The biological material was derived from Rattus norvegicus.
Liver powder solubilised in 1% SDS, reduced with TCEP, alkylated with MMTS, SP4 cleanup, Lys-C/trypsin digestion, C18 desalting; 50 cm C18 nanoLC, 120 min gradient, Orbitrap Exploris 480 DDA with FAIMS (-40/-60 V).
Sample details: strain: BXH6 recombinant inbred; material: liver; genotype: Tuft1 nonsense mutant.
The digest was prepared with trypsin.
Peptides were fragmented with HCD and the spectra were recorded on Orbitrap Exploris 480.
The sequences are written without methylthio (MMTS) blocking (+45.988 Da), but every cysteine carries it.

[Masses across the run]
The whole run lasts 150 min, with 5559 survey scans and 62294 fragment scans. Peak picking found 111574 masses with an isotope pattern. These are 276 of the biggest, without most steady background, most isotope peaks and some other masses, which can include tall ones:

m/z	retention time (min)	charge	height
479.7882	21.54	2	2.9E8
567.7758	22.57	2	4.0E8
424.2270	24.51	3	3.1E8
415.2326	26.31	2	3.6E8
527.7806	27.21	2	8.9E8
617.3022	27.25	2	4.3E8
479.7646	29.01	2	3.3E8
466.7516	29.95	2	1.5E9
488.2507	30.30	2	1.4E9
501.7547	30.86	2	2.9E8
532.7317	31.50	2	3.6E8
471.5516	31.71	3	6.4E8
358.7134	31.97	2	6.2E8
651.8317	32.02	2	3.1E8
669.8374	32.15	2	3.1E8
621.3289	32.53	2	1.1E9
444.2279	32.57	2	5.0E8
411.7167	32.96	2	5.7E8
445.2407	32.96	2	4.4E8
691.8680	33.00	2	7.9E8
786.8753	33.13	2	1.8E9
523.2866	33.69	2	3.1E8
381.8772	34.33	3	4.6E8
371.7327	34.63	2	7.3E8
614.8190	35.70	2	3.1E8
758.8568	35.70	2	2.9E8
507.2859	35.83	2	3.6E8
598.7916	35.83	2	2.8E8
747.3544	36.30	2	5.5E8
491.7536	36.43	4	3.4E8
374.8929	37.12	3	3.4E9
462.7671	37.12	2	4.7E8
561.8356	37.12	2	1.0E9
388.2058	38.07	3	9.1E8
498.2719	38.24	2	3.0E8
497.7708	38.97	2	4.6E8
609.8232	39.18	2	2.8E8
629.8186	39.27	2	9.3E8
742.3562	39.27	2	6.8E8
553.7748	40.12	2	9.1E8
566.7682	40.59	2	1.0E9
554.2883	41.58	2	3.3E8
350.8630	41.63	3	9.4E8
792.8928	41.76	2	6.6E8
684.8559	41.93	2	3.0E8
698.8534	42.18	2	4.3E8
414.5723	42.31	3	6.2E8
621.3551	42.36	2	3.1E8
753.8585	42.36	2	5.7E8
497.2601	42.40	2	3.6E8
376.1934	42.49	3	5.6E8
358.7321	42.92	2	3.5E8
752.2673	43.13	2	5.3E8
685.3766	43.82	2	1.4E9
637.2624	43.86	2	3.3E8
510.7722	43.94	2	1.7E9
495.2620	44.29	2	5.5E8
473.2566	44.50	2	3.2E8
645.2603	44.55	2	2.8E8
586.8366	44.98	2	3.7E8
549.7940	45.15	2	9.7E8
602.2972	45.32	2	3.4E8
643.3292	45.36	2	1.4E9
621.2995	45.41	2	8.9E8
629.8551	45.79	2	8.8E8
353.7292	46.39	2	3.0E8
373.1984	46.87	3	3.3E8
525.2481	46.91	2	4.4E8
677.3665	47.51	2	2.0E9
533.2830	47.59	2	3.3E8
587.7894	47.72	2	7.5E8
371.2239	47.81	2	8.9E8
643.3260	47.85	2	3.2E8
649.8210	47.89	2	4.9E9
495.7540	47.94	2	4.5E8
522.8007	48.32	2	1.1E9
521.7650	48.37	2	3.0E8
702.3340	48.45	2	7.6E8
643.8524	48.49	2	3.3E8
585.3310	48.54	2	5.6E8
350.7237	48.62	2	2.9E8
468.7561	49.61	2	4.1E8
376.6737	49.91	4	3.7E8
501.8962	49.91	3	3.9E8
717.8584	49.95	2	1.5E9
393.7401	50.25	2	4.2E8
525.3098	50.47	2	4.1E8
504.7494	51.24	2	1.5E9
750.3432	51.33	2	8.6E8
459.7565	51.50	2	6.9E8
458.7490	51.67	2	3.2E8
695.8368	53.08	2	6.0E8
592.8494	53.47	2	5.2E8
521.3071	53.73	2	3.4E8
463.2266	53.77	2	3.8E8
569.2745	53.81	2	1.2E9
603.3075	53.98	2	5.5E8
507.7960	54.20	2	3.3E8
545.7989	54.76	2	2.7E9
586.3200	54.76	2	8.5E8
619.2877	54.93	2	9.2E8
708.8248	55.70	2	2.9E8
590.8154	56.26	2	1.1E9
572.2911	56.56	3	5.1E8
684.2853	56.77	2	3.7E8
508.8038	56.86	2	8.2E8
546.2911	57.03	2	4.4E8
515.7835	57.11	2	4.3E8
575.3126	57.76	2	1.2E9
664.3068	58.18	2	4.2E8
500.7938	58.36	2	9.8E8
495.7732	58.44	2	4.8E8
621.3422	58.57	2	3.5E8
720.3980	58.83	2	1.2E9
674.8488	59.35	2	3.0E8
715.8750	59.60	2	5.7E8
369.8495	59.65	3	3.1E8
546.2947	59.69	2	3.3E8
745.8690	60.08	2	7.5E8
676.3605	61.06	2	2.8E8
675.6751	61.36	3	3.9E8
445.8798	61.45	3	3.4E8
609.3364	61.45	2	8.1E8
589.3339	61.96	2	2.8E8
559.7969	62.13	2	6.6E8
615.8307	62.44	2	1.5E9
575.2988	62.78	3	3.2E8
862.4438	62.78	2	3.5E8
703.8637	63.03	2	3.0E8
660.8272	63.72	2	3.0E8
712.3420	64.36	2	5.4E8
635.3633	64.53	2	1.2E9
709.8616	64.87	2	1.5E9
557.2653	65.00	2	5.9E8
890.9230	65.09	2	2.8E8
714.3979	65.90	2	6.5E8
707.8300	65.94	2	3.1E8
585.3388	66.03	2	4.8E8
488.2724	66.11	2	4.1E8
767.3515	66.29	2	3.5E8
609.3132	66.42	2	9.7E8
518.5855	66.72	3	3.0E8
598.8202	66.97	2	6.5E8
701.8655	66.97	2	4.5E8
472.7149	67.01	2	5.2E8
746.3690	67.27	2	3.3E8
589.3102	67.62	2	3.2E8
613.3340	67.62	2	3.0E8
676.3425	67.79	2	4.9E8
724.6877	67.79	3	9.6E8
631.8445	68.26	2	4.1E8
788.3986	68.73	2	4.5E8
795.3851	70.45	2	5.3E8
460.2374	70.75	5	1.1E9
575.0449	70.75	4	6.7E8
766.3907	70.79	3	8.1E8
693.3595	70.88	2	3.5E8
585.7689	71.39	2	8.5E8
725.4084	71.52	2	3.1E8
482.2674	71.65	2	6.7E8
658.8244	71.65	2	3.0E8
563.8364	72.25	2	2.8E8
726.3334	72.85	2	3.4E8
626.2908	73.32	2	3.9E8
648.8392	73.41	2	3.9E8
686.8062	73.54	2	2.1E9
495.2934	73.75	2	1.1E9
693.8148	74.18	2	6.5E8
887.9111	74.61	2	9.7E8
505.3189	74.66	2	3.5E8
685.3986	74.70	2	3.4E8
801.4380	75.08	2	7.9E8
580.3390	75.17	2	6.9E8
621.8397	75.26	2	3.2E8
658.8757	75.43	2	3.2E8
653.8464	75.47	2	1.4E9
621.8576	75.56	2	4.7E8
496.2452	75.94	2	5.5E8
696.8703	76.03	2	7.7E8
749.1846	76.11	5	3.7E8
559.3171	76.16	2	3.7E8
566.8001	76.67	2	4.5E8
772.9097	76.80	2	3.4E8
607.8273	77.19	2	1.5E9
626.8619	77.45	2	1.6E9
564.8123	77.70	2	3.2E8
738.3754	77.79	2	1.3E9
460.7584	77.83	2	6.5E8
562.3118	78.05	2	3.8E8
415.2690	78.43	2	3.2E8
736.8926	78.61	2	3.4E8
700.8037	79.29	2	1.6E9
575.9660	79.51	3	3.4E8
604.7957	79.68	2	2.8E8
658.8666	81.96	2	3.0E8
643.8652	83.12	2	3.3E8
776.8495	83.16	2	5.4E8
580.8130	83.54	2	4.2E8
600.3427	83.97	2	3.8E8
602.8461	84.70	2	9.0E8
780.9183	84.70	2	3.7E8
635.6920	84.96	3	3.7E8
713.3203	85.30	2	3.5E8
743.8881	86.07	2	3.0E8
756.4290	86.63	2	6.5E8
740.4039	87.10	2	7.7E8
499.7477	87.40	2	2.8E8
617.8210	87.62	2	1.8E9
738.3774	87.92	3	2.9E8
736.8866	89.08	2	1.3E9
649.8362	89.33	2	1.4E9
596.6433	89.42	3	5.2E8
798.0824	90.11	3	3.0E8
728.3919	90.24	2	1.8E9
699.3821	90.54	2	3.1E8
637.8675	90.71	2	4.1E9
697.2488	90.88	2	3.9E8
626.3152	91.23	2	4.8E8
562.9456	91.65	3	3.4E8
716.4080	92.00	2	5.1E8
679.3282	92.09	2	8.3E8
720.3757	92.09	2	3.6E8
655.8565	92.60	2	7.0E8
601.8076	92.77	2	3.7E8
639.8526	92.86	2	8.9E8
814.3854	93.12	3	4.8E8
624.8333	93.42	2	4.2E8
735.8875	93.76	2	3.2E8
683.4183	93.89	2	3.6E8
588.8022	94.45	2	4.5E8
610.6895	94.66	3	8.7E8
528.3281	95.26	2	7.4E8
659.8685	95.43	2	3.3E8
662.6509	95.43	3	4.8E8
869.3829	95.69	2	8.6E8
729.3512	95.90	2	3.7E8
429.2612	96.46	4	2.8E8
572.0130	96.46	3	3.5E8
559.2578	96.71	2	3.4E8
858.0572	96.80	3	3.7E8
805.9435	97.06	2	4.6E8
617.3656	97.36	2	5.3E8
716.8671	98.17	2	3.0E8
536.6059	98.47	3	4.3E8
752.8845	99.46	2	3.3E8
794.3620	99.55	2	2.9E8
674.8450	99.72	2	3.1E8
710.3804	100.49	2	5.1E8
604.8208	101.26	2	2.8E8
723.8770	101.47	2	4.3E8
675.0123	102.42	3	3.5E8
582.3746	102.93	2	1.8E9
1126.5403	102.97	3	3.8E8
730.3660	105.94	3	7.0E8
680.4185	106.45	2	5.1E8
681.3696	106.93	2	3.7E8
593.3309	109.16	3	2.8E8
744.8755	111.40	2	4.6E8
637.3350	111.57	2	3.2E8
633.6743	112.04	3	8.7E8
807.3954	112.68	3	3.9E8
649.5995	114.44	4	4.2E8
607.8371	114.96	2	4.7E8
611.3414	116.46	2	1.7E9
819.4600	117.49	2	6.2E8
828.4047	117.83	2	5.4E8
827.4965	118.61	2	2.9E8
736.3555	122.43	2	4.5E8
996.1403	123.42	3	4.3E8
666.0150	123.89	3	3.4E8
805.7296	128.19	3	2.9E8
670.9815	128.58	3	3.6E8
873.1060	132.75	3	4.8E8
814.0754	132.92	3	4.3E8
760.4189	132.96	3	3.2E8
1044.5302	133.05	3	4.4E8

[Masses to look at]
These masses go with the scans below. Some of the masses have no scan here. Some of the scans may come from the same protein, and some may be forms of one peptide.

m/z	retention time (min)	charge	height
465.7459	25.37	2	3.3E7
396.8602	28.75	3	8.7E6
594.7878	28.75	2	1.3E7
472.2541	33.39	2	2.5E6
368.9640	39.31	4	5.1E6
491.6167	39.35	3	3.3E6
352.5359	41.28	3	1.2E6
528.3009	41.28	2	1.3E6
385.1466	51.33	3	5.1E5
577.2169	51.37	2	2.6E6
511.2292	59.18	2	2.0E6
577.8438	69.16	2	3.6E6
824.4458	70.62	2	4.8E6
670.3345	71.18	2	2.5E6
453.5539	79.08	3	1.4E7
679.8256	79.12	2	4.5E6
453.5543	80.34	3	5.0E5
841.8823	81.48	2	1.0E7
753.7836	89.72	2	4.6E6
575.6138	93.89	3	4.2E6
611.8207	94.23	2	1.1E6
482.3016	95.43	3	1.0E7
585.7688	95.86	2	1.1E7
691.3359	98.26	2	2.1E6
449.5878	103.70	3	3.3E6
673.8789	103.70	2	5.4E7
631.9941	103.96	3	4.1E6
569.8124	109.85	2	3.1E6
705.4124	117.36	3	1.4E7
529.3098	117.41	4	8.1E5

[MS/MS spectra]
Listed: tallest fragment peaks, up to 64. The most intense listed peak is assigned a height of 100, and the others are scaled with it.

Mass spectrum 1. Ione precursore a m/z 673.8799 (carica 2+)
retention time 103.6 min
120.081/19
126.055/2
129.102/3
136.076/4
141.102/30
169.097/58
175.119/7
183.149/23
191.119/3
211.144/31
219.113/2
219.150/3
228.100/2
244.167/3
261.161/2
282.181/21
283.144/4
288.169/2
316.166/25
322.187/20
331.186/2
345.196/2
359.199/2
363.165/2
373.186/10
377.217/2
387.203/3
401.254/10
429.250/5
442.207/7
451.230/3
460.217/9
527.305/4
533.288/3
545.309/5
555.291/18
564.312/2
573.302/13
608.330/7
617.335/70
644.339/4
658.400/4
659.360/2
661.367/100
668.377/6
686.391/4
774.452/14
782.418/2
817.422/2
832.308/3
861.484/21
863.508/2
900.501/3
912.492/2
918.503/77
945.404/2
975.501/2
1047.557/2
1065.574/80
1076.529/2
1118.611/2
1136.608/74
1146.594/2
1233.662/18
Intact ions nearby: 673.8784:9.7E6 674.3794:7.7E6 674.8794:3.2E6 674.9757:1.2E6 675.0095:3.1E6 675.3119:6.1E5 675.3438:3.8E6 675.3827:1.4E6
Best candidate: IPAFGSIPIEFR (0.99)
From: Xanthine dehydrogenase/oxidase (Xdh, P22985)
Peak assignments: F immonium (120.081) | internal PA-CO (141.102) | internal PA (169.097) | y1 (175.119) | a2 (183.149) | internal AF-CO (191.119) | b2 (211.144) | internal AF (219.113) | b3 (282.181) | internal PAF (316.166) | y2 (322.187) | internal AFGS (363.165) | internal PAFG (373.186) | a4 (401.254) | b4 (429.250) | y3 (451.230) | internal PAFGS (460.217) | y9^2+ (533.288) | a6 (545.309) | b6-H2O (555.291) | y4 (564.312) | b6 (573.302) | y11-H2O^2+ (608.330) | y11^2+ (617.335) | y5-NH3 (644.339) | y5 (661.367) | b7-H2O (668.377) | b7 (686.391) | y6 (774.452) | y7 (861.484) | y8-H2O (900.501) | y8 (918.503) | y9-H2O (1047.557) | y9 (1065.574) | y10 (1136.608) | y11 (1233.662)

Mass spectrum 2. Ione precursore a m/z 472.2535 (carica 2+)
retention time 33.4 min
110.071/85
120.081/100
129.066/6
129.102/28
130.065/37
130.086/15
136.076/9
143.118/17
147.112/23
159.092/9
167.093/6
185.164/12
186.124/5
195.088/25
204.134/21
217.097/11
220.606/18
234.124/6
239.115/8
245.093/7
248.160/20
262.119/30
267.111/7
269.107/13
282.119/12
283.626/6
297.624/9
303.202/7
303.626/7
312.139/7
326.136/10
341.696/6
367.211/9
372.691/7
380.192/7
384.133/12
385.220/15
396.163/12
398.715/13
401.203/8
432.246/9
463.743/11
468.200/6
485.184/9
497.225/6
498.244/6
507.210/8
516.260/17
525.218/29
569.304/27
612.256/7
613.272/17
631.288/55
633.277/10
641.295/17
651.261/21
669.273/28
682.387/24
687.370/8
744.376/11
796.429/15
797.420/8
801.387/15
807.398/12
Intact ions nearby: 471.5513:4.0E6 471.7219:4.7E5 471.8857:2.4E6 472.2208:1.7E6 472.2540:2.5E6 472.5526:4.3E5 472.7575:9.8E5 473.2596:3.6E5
Best candidate: FNLHEVGK (0.99)
From: Glyoxalase domain-containing protein 5 (Glod5, A6KP59)
Peak assignments: H immonium (110.071) | F immonium (120.081) | y1-H2O (129.102) | y1-NH3 (130.086) | y1 (147.112) | y2-H2O (186.124) | y2 (204.134) | a2 (234.124) | internal HE-CO (239.115) | b2-NH3 (245.093) | b2 (262.119) | internal HE (267.111) | y3 (303.202) | y6^2+ (341.696) | internal LHE (380.192) | y7^2+ (398.715) | y4 (432.246) | parent-NH3^2+ (463.743) | y5 (569.304) | y6 (682.387) | y7 (796.429)

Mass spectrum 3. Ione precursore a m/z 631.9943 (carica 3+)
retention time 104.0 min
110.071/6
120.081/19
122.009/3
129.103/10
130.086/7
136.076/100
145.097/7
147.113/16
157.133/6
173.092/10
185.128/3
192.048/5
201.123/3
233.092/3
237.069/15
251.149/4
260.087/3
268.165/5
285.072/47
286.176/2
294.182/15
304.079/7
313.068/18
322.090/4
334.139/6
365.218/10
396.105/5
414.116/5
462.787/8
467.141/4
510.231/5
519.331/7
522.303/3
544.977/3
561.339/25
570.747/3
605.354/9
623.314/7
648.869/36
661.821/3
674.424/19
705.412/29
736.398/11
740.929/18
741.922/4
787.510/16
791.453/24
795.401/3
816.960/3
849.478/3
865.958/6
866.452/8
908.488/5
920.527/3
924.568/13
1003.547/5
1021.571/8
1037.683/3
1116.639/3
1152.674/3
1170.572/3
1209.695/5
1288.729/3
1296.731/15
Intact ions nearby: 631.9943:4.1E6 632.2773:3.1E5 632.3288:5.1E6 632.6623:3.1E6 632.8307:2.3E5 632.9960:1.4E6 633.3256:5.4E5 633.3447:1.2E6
Best candidate: YCTAISGDLHILPVAFK (0.99)
From: Receptor protein-tyrosine kinase (Egfr, A0ABK0LZB0)
Peak assignments: H immonium (110.071) | F immonium (120.081) | y1-H2O (129.103) | y1-NH3 (130.086) | Y immonium (136.076) | internal TA-CO (145.097) | y1 (147.113) | internal AI-CO (157.133) | internal TA (173.092) | internal AI (185.128) | internal IS (201.123) | internal LH (251.149) | internal SGD (260.087) | internal PVA (268.165) | a2 (285.072) | internal TAI (286.176) | y2 (294.182) | internal CTA-H2O (304.079) | b2 (313.068) | internal CTA (322.090) | y3 (365.218) | b3-H2O (396.105) | b3 (414.116) | y8^2+ (462.787) | b4-H2O (467.141) | y9^2+ (519.331) | y5 (561.339) | y11^2+ (605.354) | y12^2+ (648.869) | y6 (674.424) | y13^2+ (705.412) | y14^2+ (740.929) | y7 (787.510) | y15^2+ (791.453) | y16^2+ (865.958) | y16^2+ 13C (866.452) | y8 (924.568) | y10 (1152.674) | y11 (1209.695) | y12 (1296.731)

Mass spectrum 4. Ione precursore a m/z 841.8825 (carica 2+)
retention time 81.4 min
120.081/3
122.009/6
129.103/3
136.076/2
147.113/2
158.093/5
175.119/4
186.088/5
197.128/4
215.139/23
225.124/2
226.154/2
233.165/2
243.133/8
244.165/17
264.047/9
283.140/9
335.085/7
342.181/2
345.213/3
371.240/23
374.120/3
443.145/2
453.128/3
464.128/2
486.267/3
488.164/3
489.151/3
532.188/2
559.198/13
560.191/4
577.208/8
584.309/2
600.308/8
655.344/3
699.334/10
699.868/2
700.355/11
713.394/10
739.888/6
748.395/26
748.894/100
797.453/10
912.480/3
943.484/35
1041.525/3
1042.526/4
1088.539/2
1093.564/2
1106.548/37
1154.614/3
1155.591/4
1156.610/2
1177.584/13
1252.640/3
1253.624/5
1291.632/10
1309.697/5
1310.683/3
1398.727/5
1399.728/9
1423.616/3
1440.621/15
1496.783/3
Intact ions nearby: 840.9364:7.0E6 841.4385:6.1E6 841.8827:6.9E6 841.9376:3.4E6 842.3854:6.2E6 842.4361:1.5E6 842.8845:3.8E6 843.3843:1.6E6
Best candidate: EICNAYTELNDPVR (0.99)
From: Lysine--tRNA ligase (Kars1, Q5XIM7)
Peak assignments: Y immonium (136.076) | y1-NH3 (158.093) | y1 (175.119) | internal NA (186.088) | internal PV (197.128) | a2 (215.139) | b2-H2O (225.124) | b2 (243.133) | internal CN (264.047) | internal CNA (335.085) | y3 (371.240) | b3-H2O (374.120) | y4 (486.267) | b4-H2O (488.164) | b4-NH3 (489.151) | b5-H2O (559.198) | b5 (577.208) | y5 (600.308) | y6 (713.394) | y8 (943.484) | y9-H2O (1088.539) | y9 (1106.548) | y10 (1177.584) | y11 (1291.632) | y12 (1440.621)

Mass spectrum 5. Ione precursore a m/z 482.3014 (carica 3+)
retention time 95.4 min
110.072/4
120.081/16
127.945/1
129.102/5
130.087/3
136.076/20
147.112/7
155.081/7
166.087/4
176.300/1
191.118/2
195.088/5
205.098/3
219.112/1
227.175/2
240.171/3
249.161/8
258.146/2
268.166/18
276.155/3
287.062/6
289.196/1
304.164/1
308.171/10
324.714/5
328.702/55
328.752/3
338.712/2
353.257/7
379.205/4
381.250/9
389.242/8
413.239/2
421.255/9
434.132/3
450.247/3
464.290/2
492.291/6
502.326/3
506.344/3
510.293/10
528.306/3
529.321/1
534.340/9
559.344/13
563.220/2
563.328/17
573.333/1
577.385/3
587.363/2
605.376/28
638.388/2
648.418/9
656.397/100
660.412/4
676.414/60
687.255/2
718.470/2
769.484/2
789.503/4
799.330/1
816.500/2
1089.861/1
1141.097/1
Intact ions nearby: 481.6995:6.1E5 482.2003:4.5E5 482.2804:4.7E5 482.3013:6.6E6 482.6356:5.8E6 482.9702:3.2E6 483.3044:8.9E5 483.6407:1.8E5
Best candidate: GHLLLAAIPGLLEK (0.99)
From: TAP binding protein (Tapbp, A0ABK0LGP5)
Peak assignments: H immonium (110.072) | y1-H2O (129.102) | y1-NH3 (130.087) | y1 (147.112) | internal PG (155.081) | b2 (195.088) | internal LL (227.175) | y2-H2O (258.146) | internal IPG (268.166) | y2 (276.155) | b3 (308.171) | y6^2+ (328.702) | b7^2+ (338.712) | internal IPGL (381.250) | y3 (389.242) | internal GLLE (413.239) | b4 (421.255) | y4 (502.326) | a5 (506.344) | internal PGLLE (510.293) | b5 (534.340) | y5 (559.344) | a6 (577.385) | b6-H2O (587.363) | b6 (605.376) | y6-H2O (638.388) | a7 (648.418) | y6 (656.397) | b7 (676.414) | y7 (769.484) | b8 (789.503)

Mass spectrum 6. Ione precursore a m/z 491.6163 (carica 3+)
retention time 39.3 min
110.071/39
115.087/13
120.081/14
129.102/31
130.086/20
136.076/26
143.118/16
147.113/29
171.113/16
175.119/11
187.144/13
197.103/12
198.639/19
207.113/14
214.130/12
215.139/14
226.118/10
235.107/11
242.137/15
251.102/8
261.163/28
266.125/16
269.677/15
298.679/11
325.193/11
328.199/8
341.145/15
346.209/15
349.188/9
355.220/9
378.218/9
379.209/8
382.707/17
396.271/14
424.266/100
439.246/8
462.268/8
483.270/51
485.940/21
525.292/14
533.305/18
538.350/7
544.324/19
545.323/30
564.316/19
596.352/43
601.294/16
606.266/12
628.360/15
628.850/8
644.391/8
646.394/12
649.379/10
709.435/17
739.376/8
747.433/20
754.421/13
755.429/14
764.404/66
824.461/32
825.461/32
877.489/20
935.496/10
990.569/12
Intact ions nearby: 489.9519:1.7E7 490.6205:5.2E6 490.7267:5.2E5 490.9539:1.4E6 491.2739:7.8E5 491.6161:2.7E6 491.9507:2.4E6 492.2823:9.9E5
Best candidate: GRPLPQDLLHQAK (0.99)
From: Multifunctional protein CAD (Cad, A6HA81)
Peak assignments: H immonium (110.071) | y1-H2O (129.102) | y1-NH3 (130.086) | y1 (147.113) | b2-NH3 (197.103) | b2 (214.130) | internal PQ (226.118) | y4^2+ (242.137) | b5^2+ (261.163) | internal HQ (266.125) | y5^2+ (298.679) | b6^2+ (325.193) | y3-H2O (328.199) | internal PQD (341.145) | y3 (346.209) | y6^2+ (355.220) | internal LHQ (379.209) | b7^2+ (382.707) | a4 (396.271) | b4 (424.266) | b8^2+ (439.246) | y4 (483.270) | parent-NH3^3+ (485.940) | y9^2+ (525.292) | b10^2+ (564.316) | y5 (596.352) | b6 (649.379) | y6 (709.435) | b7 (764.404) | y7 (824.461) | y7 13C (825.461) | b8 (877.489) | y8-NH3 (935.496) | b9 (990.569)

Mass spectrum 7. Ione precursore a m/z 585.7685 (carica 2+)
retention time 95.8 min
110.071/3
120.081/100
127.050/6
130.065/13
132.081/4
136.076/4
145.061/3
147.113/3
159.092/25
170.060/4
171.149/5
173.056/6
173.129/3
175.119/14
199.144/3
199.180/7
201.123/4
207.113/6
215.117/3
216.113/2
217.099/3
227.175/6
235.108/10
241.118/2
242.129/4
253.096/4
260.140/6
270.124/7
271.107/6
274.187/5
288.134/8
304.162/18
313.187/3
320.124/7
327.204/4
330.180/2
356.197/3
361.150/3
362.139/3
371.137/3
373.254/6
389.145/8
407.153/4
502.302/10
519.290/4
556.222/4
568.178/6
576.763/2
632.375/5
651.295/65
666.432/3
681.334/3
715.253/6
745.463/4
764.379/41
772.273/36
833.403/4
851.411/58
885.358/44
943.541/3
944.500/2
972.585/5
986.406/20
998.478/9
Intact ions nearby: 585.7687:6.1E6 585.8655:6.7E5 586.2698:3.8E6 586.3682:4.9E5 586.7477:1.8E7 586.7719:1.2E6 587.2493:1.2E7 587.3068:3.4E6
Best candidate: GDFSLCEVVR (0.99)
From: Threonine synthase-like 2 (Thnsl2, Q5M7T9)
Peak assignments: F immonium (120.081) | a2 (145.061) | internal VV-CO (171.149) | b2 (173.056) | internal SL-CO (173.129) | y1 (175.119) | internal VV (199.144) | internal SL (201.123) | internal FS-CO (207.113) | internal FS-H2O (217.099) | internal FS (235.108) | y2 (274.187) | b3 (320.124) | y3 (373.254) | b4-H2O (389.145) | b4 (407.153) | y4 (502.302) | parent-H2O^2+ (576.763) | y5 (651.295) | y6 (764.379) | y7-H2O (833.403) | y7 (851.411) | y8 (998.478)
Likely co-fragmented peptide: WTLGFCDER, 2+, precursor 586.75. Ions: b2 (288.134) | y2 (304.162) | y5 (715.253) | y6 (772.273) | y7 (885.358) | y8 (986.406)

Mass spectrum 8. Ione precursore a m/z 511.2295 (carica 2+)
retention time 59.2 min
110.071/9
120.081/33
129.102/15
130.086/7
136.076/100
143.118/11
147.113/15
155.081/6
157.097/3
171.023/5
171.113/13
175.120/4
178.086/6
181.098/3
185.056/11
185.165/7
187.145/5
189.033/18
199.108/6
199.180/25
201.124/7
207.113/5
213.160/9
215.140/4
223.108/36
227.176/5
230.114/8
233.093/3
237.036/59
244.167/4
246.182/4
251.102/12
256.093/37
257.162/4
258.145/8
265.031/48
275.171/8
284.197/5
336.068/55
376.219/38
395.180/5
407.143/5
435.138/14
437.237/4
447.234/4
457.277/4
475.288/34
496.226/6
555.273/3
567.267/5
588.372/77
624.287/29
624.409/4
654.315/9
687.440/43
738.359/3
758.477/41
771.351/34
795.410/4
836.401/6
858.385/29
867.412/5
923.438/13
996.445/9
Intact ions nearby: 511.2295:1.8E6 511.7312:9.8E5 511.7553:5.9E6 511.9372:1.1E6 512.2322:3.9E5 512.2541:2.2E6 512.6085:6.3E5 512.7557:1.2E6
Best candidate: YSFGATCVK (0.99)
From: Receptor protein-tyrosine kinase (Egfr, A0ABK0LZB0)
Peak assignments: F immonium (120.081) | y1-H2O (129.102) | y1-NH3 (130.086) | Y immonium (136.076) | y1 (147.113) | a2 (223.108) | internal GAT (230.114) | b2-H2O (233.093) | y2 (246.182) | b2 (251.102) | y3 (395.180) | y4 (496.226) | y5 (567.267) | y6 (624.287) | y7 (771.351) | y8 (858.385)
Likely co-fragmented peptide: DCAVIVTQK, 2+, precursor 511.75. Ions: b2 (265.031) | y2 (275.171) | b3 (336.068) | y3 (376.219) | b4 (435.138) | y4 (475.288) | y5 (588.372) | y6 (687.440) | y7 (758.477)

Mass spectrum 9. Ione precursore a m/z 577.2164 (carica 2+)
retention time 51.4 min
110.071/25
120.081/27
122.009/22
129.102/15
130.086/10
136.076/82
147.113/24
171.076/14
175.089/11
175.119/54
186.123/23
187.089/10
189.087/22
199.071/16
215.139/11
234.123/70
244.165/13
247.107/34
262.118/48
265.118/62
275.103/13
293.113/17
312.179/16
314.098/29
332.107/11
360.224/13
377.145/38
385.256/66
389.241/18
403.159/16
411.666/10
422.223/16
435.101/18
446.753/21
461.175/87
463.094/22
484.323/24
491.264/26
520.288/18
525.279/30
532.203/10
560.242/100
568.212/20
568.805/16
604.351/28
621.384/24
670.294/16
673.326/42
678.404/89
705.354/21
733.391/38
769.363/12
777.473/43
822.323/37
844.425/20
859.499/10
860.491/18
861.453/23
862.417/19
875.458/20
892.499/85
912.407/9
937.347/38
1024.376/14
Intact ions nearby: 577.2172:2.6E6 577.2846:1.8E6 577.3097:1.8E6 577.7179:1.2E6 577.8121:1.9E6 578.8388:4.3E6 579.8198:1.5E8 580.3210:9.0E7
Best candidate: ESDCLVCHR (0.99)
From: Receptor protein-tyrosine kinase (Egfr, A0ABK0LZB0)
Peak assignments: H immonium (110.071) | y1 (175.119) | a2 (189.087) | b2-H2O (199.071) | y2 (312.179) | b3-H2O (314.098) | b3 (332.107) | y6^2+ (411.666) | y3 (461.175) | b4-H2O (463.094) | y4 (560.242) | parent-H2O^2+ (568.212) | y5 (673.326) | y6 (822.323) | y7 (937.347) | y8 (1024.376)
Likely co-fragmented peptide: EYQELMNVK, 2+, precursor 577.28. Ions: y1 (147.113) | b2 (293.113) | y3 (360.224) | y4 (491.264) | y5 (604.351) | y6 (733.391) | y7 (861.453)

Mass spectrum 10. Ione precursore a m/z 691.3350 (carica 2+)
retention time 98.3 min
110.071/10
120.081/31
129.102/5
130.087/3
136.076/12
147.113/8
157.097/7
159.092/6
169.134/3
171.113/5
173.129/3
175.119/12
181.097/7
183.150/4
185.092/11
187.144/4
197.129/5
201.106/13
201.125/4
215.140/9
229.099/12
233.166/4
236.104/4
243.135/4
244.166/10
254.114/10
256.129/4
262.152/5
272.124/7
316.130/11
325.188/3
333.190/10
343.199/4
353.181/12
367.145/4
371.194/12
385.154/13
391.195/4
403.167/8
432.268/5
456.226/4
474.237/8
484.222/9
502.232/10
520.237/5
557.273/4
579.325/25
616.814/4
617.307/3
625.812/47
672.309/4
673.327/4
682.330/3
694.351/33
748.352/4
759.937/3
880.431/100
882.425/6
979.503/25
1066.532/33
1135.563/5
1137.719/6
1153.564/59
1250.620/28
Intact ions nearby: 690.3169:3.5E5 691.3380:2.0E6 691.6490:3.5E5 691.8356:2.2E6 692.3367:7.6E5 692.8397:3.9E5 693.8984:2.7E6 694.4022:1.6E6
Best candidate: MPSSVWDFVASR (0.99)
From: Multifunctional protein CAD (Cad, A6HA81)
Peak assignments: F immonium (120.081) | internal PS-CO (157.097) | W immonium (159.092) | internal VA (171.113) | y1 (175.119) | internal PS (185.092) | a2 (201.106) | b2 (229.099) | internal PSS-H2O (254.114) | y2 (262.152) | internal PSS (272.124) | b3 (316.130) | y3 (333.190) | internal PSSV (371.194) | b4-H2O (385.154) | b4 (403.167) | a5 (474.237) | b5-H2O (484.222) | b5 (502.232) | internal PSSVW (557.273) | y5 (579.325) | y11-H2O^2+ (616.814) | y11-NH3^2+ (617.307) | y11^2+ (625.812) | parent-H2O^2+ (682.330) | y6 (694.351) | y7 (880.431) | y8 (979.503) | y9 (1066.532) | y10-H2O (1135.563) | y10 (1153.564) | y11 (1250.620)

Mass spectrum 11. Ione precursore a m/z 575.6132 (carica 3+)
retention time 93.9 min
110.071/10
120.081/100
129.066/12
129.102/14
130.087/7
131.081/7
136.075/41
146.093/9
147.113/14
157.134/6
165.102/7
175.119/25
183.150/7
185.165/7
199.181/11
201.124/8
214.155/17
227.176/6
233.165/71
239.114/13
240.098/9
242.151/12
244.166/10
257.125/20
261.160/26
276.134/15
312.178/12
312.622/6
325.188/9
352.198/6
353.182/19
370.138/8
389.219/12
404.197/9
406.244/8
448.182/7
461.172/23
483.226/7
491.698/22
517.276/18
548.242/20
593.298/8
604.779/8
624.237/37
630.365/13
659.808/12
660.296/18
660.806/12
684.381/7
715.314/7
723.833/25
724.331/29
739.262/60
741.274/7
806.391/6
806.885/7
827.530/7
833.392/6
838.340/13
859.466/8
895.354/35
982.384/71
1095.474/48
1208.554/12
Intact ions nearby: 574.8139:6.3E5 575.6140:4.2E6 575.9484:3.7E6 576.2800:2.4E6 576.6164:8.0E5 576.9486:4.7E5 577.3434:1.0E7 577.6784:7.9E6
Best candidate: LFQQILSGVDYCHR (0.99)
From: 5'-AMP-activated protein kinase catalytic subunit alpha-1 (Prkaa1, P54645)
Peak assignments: H immonium (110.071) | F immonium (120.081) | Y immonium (136.075) | y1 (175.119) | internal IL-CO (199.181) | internal LS (201.124) | internal QI-CO (214.155) | internal IL (227.176) | a2 (233.165) | internal QI (242.151) | internal QQ (257.125) | b2 (261.160) | internal FQ (276.134) | y2 (312.178) | y4^2+ (312.622) | y5^2+ (370.138) | b3 (389.219) | y7^2+ (448.182) | y3 (461.172) | y8^2+ (491.698) | b4 (517.276) | y9^2+ (548.242) | y10^2+ (604.779) | y4 (624.237) | b5 (630.365) | y11-H2O^2+ (659.808) | y11-NH3^2+ (660.296) | y12-H2O^2+ (723.833) | y12-NH3^2+ (724.331) | y5 (739.262) | y6 (838.340) | y7 (895.354) | y8 (982.384) | y9 (1095.474) | y10 (1208.554)

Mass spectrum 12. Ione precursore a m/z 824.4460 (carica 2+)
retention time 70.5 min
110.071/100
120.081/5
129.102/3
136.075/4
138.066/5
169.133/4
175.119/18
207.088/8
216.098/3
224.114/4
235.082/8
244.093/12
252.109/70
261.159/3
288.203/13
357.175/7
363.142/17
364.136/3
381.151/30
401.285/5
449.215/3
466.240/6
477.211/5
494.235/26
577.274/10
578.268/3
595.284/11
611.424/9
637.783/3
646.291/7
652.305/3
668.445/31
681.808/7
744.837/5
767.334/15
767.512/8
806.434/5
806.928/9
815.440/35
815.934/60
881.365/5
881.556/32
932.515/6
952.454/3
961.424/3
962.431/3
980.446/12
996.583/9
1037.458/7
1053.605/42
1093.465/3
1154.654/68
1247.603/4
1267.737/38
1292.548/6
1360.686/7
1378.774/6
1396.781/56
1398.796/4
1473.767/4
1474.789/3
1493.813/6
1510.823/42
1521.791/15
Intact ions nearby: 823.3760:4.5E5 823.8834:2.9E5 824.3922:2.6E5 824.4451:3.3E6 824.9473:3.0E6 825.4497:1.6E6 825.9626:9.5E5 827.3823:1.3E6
Best candidate: HNELTGDNVGPLILR (0.99)
From: CDGSH iron-sulfur domain-containing protein 2 (Cisd2, A0ABK0LB68)
Peak assignments: H immonium (110.071) | y1 (175.119) | internal NE-CO (216.098) | a2 (224.114) | b2-NH3 (235.082) | internal NE (244.093) | b2 (252.109) | y2 (288.203) | internal NEL (357.175) | b3-H2O (363.142) | b3 (381.151) | y3 (401.285) | a4 (466.240) | b4-NH3 (477.211) | b4 (494.235) | b5-H2O (577.274) | b5 (595.284) | y5 (611.424) | b6 (652.305) | y6 (668.445) | b7 (767.334) | y7 (767.512) | parent-H2O^2+ (815.440) | parent-NH3^2+ (815.934) | y8 (881.556) | a9 (952.454) | b9-H2O (962.431) | b9 (980.446) | y9 (996.583) | b10 (1037.458) | y10 (1053.605) | y11 (1154.654) | b12 (1247.603) | y12 (1267.737) | b13 (1360.686) | y13-H2O (1378.774) | y13 (1396.781) | b14 (1473.767) | y14 (1510.823)

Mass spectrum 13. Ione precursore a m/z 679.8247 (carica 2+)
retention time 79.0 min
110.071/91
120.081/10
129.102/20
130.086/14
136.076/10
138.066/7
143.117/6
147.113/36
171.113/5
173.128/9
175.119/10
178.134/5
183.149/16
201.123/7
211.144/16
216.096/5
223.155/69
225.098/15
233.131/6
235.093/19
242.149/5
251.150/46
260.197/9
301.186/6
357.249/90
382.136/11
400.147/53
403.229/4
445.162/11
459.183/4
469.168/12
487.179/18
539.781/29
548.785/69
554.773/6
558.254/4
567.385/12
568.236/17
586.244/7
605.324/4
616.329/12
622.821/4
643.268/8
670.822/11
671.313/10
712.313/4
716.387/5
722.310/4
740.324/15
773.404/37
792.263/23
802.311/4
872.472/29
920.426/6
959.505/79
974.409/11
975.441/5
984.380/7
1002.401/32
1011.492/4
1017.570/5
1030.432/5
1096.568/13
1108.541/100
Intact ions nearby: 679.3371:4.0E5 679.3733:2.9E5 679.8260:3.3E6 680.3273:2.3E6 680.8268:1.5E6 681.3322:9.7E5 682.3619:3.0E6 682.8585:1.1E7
Best candidate: CLHSVGCPLPLK (0.99)
From: Phosphoenolpyruvate carboxykinase, cytosolic [GTP] (Pck1, P07379)
Peak assignments: H immonium (110.071) | y1-H2O (129.102) | y1-NH3 (130.086) | y1 (147.113) | internal PL-CO (183.149) | internal PL (211.144) | internal LH-CO (223.155) | internal HS (225.098) | a2 (235.093) | internal LH (251.150) | y2 (260.197) | y3 (357.249) | b3-H2O (382.136) | b3 (400.147) | b8^2+ (445.162) | a4 (459.183) | b4-H2O (469.168) | b4 (487.179) | y10-H2O^2+ (539.781) | y10^2+ (548.785) | a5 (558.254) | y5 (567.385) | b5-H2O (568.236) | b5 (586.244) | y11^2+ (605.324) | b6 (643.268) | parent-H2O^2+ (670.822) | parent-NH3^2+ (671.313) | y6 (716.387) | y7 (773.404) | b7 (792.263) | y8 (872.472) | y9 (959.505) | a9 (974.409) | b9 (1002.401) | y10 (1096.568)

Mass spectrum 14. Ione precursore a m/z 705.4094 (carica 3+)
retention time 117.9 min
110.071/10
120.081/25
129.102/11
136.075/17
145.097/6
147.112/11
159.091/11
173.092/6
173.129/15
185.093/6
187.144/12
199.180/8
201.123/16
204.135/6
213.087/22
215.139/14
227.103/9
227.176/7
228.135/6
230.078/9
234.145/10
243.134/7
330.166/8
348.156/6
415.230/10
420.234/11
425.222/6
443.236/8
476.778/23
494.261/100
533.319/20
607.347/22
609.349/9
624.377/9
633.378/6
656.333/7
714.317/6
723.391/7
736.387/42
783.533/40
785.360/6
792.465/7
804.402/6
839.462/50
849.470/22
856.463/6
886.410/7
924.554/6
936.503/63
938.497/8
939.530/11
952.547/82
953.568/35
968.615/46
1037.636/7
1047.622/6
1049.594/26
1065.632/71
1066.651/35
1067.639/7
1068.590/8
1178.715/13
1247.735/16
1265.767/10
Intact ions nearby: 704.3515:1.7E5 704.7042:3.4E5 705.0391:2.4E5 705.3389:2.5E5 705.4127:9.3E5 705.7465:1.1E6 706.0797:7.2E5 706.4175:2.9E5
Best candidate: TLLRPEEILLSIEIPYSK (0.99)
From: Xanthine dehydrogenase/oxidase (Xdh, P22985)
Peak assignments: y1-H2O (129.102) | Y immonium (136.075) | y1 (147.112) | internal LS-CO (173.129) | a2 (187.144) | internal LL-CO (199.180) | internal LS (201.123) | b2 (215.139) | internal PE (227.103) | internal LL (227.176) | y2 (234.145) | internal EI (243.134) | internal SIE (330.166) | internal PYS (348.156) | b7^2+ (420.234) | b8^2+ (476.778) | y4 (494.261) | b9^2+ (533.319) | y5 (607.347) | b11-H2O^2+ (624.377) | b11^2+ (633.378) | y6 (736.387) | b7 (839.462) | y7 (849.470) | a8 (924.554) | y8 (936.503) | b8 (952.547) | a9 (1037.636) | b9-H2O (1047.622) | y9 (1049.594) | b9 (1065.632) | b10 (1178.715) | b11-H2O (1247.735)

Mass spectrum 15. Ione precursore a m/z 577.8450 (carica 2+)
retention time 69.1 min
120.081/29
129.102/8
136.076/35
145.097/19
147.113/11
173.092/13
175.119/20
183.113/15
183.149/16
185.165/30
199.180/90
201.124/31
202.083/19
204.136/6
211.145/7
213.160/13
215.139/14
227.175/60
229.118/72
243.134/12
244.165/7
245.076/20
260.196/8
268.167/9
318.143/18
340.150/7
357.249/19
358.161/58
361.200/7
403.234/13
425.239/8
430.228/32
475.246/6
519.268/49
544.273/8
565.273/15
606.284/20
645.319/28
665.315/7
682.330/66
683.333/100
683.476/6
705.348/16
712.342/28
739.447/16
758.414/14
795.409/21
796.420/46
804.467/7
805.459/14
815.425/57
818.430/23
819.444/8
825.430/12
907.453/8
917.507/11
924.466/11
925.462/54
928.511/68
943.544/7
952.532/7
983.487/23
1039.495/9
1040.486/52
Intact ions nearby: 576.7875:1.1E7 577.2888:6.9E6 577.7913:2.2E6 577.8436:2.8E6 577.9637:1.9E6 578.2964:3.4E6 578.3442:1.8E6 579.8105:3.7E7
Best candidate: LILGITNPEGK (0.99)
From: Phosphoenolpyruvate carboxykinase, cytosolic [GTP] (Pck1, P07379)
Peak assignments: y1-H2O (129.102) | y1 (147.113) | a2 (199.180) | y2 (204.136) | b2 (227.175) | y4 (430.228) | y5 (544.273) | y6 (645.319) | y8 (815.425) | y9 (928.511)

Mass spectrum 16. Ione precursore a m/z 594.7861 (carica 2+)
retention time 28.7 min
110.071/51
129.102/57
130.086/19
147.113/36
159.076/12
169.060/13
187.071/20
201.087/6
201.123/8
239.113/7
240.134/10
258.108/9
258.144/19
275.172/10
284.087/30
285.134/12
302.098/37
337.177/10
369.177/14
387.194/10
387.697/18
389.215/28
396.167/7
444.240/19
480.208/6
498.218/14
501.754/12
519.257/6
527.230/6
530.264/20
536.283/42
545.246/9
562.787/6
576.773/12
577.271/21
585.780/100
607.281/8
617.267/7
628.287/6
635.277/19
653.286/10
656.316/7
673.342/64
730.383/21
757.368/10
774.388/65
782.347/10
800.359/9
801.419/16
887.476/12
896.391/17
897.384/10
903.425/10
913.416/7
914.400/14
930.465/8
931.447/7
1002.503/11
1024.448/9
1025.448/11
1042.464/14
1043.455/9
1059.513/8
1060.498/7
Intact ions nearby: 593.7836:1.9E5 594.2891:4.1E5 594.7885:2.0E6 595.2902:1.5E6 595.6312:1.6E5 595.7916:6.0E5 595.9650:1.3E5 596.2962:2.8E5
Best candidate: EGDLTHFNQK (0.99)
From: Xanthine dehydrogenase/oxidase (Xdh, P22985)
Peak assignments: H immonium (110.071) | y1-H2O (129.102) | y1-NH3 (130.086) | y1 (147.113) | a2 (159.076) | b2-H2O (169.060) | b2 (187.071) | internal TH (239.113) | y2-NH3 (258.144) | y2 (275.172) | b3-H2O (284.087) | internal HF (285.134) | b3 (302.098) | y5^2+ (337.177) | y6^2+ (387.697) | y3 (389.215) | y7^2+ (444.240) | b5-H2O (498.218) | y8^2+ (501.754) | y4-NH3 (519.257) | y9^2+ (530.264) | y4 (536.283) | parent-H2O^2+ (585.780) | b6-H2O (635.277) | b6 (653.286) | y5-NH3 (656.316) | y5 (673.342) | y6-NH3 (757.368) | y6 (774.388) | b7-H2O (782.347) | b7 (800.359) | y7 (887.476) | b8-H2O (896.391) | b8 (914.400) | y8 (1002.503) | b9-H2O (1024.448) | b9-H2O 13C (1025.448) | b9 (1042.464) | y9 (1059.513)

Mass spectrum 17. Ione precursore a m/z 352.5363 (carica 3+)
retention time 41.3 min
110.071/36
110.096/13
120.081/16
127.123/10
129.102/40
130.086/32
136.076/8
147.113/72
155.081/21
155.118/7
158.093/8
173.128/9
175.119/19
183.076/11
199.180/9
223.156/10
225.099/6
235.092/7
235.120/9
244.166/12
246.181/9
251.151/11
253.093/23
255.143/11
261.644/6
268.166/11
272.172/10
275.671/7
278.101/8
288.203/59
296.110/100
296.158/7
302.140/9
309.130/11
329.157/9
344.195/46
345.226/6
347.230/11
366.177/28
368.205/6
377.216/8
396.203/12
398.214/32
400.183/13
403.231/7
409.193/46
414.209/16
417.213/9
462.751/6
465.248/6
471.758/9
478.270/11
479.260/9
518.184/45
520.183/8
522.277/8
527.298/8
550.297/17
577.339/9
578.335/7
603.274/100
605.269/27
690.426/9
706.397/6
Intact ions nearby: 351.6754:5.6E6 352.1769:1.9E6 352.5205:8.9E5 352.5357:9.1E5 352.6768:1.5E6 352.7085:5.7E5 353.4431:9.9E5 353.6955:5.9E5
Best candidate: LDHIVMTVK (0.99)
From: Glyoxalase domain-containing protein 5 (Glod5, A6KP59)
Peak assignments: H immonium (110.071) | y1-H2O (129.102) | y1-NH3 (130.086) | y1 (147.113) | y2 (246.181) | y3 (347.230) | b3 (366.177) | y8-H2O^2+ (462.751) | internal DHIV (465.248) | y8^2+ (471.758) | y4 (478.270) | b4 (479.260) | y5 (577.339) | b5 (578.335) | y6 (690.426)

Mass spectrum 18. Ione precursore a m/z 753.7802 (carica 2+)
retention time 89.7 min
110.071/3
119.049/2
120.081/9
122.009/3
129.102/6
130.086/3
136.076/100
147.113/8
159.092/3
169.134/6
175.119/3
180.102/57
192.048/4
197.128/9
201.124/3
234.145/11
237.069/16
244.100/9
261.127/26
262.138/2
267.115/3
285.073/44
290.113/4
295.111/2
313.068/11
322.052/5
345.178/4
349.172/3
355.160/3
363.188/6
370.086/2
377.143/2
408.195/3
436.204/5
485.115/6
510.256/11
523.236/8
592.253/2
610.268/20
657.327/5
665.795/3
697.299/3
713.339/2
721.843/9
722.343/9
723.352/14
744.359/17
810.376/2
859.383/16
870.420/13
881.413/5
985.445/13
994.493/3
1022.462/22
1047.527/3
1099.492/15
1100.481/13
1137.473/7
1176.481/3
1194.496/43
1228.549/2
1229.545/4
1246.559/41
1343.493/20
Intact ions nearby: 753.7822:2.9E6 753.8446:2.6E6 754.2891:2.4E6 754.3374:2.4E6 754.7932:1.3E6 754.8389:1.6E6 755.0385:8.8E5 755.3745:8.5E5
Best candidate: YCGDYDSFFESK (0.99)
From: SH3 domain binding glutamate-rich protein like 2 (Sh3bgrl2, A0ABK0LV52)
Peak assignments: F immonium (120.081) | y1-H2O (129.102) | y1-NH3 (130.086) | Y immonium (136.076) | y1 (147.113) | y2 (234.145) | a2 (285.073) | b2 (313.068) | internal CGD (322.052) | y3-H2O (345.178) | y3 (363.188) | b3 (370.086) | b4 (485.115) | y4 (510.256) | y5 (657.327) | y6 (744.359) | y7 (859.383) | y9 (1137.473) | y10-H2O (1176.481) | y10 (1194.496) | y11 (1343.493)

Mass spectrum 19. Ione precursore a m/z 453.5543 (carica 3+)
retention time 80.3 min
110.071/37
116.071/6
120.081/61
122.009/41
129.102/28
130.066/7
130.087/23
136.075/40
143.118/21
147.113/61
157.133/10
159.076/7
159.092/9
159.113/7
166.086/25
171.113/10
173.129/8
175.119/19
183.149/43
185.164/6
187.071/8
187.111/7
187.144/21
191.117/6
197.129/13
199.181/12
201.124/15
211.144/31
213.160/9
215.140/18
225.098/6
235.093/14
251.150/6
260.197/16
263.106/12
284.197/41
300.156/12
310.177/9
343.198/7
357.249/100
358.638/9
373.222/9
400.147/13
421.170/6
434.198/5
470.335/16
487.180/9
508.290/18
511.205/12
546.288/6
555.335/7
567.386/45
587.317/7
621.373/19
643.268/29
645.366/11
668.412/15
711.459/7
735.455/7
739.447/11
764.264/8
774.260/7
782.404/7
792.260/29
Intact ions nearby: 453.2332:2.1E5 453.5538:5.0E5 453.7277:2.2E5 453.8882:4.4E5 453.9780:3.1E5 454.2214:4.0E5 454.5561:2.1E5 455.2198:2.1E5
The same neutral mass as scan 13, in a different charge state. Recurring here: that scan's b3, b4, b6, b7, y1, y2, y3 and y5.
Best candidate: CLHSVGCPLPLK (0.99)
From: Phosphoenolpyruvate carboxykinase, cytosolic [GTP] (Pck1, P07379)
Peak assignments: H immonium (110.071) | a1 (122.009) | y1-H2O (129.102) | y1-NH3 (130.087) | y1 (147.113) | internal PL-CO (183.149) | internal PL (211.144) | internal HS (225.098) | a2 (235.093) | internal LH (251.150) | y2 (260.197) | y5^2+ (284.197) | y3 (357.249) | b3 (400.147) | y4 (470.335) | b4 (487.180) | y5 (567.386) | b6 (643.268) | b7-H2O (774.260) | b7 (792.260)

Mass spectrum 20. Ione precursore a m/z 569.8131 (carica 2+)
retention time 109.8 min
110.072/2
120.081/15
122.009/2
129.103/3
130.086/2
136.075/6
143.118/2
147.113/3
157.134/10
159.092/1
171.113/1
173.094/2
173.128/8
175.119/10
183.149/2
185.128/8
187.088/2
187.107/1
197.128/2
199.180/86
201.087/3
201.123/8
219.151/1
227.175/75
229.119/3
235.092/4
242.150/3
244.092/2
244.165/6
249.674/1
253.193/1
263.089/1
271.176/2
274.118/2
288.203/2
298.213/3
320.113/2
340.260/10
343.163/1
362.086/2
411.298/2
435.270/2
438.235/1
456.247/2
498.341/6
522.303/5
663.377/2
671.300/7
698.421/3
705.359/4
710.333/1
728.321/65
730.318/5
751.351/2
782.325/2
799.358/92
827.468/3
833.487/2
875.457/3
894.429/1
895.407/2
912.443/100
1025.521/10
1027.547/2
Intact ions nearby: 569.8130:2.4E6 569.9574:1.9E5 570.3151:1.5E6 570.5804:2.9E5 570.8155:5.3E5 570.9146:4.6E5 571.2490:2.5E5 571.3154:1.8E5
Best candidate: LLLAGCSFLR (0.99)
From: Transmembrane protein 176A (Tmem176a, Q4G068)
Peak assignments: F immonium (120.081) | internal LA-CO (157.134) | y1 (175.119) | internal LA (185.128) | a2 (199.180) | b2 (227.175) | internal LAG (242.150) | y2-NH3 (271.176) | y2 (288.203) | internal LLA (298.213) | b3 (340.260) | b4 (411.298) | y3 (435.270) | y4 (522.303) | y5 (671.300) | y6 (728.321) | y7-NH3 (782.325) | y7 (799.358) | y8-H2O (894.429) | y8 (912.443) | y9 (1025.521)

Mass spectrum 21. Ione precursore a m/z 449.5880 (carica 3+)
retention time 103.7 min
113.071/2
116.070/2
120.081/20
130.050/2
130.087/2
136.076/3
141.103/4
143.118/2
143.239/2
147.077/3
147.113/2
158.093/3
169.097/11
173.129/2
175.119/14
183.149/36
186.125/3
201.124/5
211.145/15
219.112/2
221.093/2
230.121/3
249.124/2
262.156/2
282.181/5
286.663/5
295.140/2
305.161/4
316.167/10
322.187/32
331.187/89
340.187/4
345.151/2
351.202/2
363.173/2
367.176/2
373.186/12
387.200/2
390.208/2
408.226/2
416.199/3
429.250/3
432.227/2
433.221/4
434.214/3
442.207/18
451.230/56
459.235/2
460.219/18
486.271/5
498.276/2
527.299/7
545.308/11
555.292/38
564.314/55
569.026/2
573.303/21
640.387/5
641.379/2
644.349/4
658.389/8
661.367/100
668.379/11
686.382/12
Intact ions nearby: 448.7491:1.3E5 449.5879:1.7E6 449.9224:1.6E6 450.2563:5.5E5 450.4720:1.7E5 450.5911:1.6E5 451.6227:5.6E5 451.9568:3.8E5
The same neutral mass as scan 1, at another charge and at about the same time. Shared peaks include that scan's b4, b6, b7, y1, y2, y3, y4 and y5.
Best candidate: IPAFGSIPIEFR (0.99)
From: Xanthine dehydrogenase/oxidase (Xdh, P22985)
Peak assignments: F immonium (120.081) | internal PA-CO (141.103) | y1-NH3 (158.093) | internal PA (169.097) | internal SI-CO (173.129) | y1 (175.119) | a2 (183.149) | internal SI (201.124) | b2 (211.145) | internal AF (219.112) | b3 (282.181) | y2-NH3 (305.161) | internal PAF (316.167) | y2 (322.187) | y5^2+ (331.187) | internal PIE (340.187) | internal PAFG (373.186) | b4 (429.250) | y3-H2O (433.221) | y3 (451.230) | internal PAFGS (460.219) | b5 (486.271) | a6 (545.308) | b6-H2O (555.292) | y4 (564.314) | b6 (573.303) | a7 (658.389) | y5 (661.367) | b7-H2O (668.379) | b7 (686.382)

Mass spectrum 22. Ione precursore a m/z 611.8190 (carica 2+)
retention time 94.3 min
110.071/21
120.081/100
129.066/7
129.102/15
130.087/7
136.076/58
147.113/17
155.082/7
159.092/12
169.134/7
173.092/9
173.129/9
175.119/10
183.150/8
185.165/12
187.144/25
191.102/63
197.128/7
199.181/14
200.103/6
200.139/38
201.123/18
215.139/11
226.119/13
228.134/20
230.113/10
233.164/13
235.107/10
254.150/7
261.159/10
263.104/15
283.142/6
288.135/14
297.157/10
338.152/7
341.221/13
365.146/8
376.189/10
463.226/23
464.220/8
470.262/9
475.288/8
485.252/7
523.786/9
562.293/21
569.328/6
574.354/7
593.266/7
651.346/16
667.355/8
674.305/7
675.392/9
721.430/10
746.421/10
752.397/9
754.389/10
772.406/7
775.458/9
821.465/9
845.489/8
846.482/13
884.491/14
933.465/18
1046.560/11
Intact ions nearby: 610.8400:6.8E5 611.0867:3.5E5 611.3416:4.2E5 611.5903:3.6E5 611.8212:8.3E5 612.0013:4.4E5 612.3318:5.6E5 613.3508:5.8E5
Best candidate: NLIEVSNYVTA (0.99)
From: Glyoxalase domain-containing protein 5 (Glod5, A6KP59)
Peak assignments: Y immonium (136.076) | y2-H2O (173.092) | y2 (191.102) | a2 (200.139) | b2 (228.134) | b3 (341.221) | internal SNY (365.146) | b4 (470.262) | b5 (569.328) | b7-H2O (752.397) | b8 (933.465)

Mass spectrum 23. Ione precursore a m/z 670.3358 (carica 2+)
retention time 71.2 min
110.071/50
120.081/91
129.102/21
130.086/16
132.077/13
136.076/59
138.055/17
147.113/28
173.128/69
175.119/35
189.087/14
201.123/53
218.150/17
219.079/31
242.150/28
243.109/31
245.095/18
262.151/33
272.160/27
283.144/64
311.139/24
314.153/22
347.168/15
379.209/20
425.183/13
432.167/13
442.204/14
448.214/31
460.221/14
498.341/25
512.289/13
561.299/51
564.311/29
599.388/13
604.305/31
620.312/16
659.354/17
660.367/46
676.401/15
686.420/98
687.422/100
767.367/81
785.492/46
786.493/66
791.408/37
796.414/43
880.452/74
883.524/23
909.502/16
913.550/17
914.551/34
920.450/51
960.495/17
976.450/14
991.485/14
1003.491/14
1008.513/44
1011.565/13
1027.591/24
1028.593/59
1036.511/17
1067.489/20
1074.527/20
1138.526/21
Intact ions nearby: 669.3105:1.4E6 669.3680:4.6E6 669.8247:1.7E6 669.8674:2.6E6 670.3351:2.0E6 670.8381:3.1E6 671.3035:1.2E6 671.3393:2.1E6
Best candidate: MSLQLYQVDSR (0.99)
From: 5'-AMP-activated protein kinase catalytic subunit alpha-1 (Prkaa1, P54645)
Peak assignments: Y immonium (136.076) | y1 (175.119) | b2 (219.079) | y2 (262.151) | b3-H2O (314.153) | b4 (460.221) | y9^2+ (561.299) | y5 (604.305) | y6 (767.367) | y7 (880.452) | y8-NH3 (991.485) | y8 (1008.513)
Likely co-fragmented peptide: FYNQVSTPLLR, 2+, precursor 669.37. Ions: b2 (311.139) | b3 (425.183) | y4 (498.341) | y5 (599.388) | y6 (686.420) | y7 (785.492) | y8 (913.550) | y9 (1027.591)

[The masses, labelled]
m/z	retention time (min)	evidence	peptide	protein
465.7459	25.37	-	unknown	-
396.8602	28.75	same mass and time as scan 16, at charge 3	EGDLTHFNQK	Xdh
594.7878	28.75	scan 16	EGDLTHFNQK	Xdh
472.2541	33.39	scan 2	FNLHEVGK	Glod5
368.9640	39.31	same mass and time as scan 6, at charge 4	GRPLPQDLLHQAK	Cad
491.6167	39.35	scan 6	GRPLPQDLLHQAK	Cad
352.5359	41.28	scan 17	LDHIVMTVK	Glod5
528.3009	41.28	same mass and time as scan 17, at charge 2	LDHIVMTVK	Glod5
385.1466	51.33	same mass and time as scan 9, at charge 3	ESDCLVCHR	Egfr
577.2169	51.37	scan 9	ESDCLVCHR	Egfr
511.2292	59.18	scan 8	YSFGATCVK	Egfr
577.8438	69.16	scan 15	LILGITNPEGK	Pck1
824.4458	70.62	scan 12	HNELTGDNVGPLILR	Cisd2
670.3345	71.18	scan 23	MSLQLYQVDSR	Prkaa1
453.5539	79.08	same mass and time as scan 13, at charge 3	CLHSVGCPLPLK	Pck1
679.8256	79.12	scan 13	CLHSVGCPLPLK	Pck1
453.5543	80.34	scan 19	CLHSVGCPLPLK	Pck1
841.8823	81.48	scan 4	EICNAYTELNDPVR	Kars1
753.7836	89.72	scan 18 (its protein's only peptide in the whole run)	YCGDYDSFFESK	Sh3bgrl2 (rests on one peptide)
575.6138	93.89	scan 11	LFQQILSGVDYCHR	Prkaa1
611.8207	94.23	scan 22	NLIEVSNYVTA	Glod5
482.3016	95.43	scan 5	GHLLLAAIPGLLEK	Tapbp
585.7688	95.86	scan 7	GDFSLCEVVR	Thnsl2
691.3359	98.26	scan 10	MPSSVWDFVASR	Cad
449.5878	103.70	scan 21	IPAFGSIPIEFR	Xdh
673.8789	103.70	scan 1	IPAFGSIPIEFR	Xdh
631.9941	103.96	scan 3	YCTAISGDLHILPVAFK	Egfr
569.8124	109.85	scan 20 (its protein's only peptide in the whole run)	LLLAGCSFLR	Tmem176a (rests on one peptide)
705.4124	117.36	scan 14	TLLRPEEILLSIEIPYSK	Xdh
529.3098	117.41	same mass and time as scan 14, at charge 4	TLLRPEEILLSIEIPYSK	Xdh

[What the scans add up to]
- Scans 1, 14, 16 and 21: 3 peptides of Xanthine dehydrogenase/oxidase (Xdh, P22985). These scans cover residues 395-412, 949-958 and 1229-1240 of its 1331 residues.
- Scans 2, 17 and 22: 3 peptides of Glyoxalase domain-containing protein 5 (Glod5, A6KP59). These scans cover residues 26-34, 68-75 and 138-148 of its 148 residues.
- Scans 3, 8 and 9: 3 peptides of Receptor protein-tyrosine kinase (Egfr, A0ABK0LZB0). These scans cover residues 250-258, 290-298 and 366-382 of its 1214 residues.
- Scans 6 and 10: 2 peptides of Multifunctional protein CAD (Cad, A6HA81). These scans cover residues 934-946 and 2198-2209 of its 2312 residues.
- Scans 11 and 23: 2 peptides of 5'-AMP-activated protein kinase catalytic subunit alpha-1 (Prkaa1, P54645). These scans cover residues 130-143 and 458-468 of its 559 residues.
- Scans 13, 15 and 19: 2 peptides of Phosphoenolpyruvate carboxykinase, cytosolic [GTP] (Pck1, P07379). These scans cover residues 192-203 and 266-276 of its 622 residues.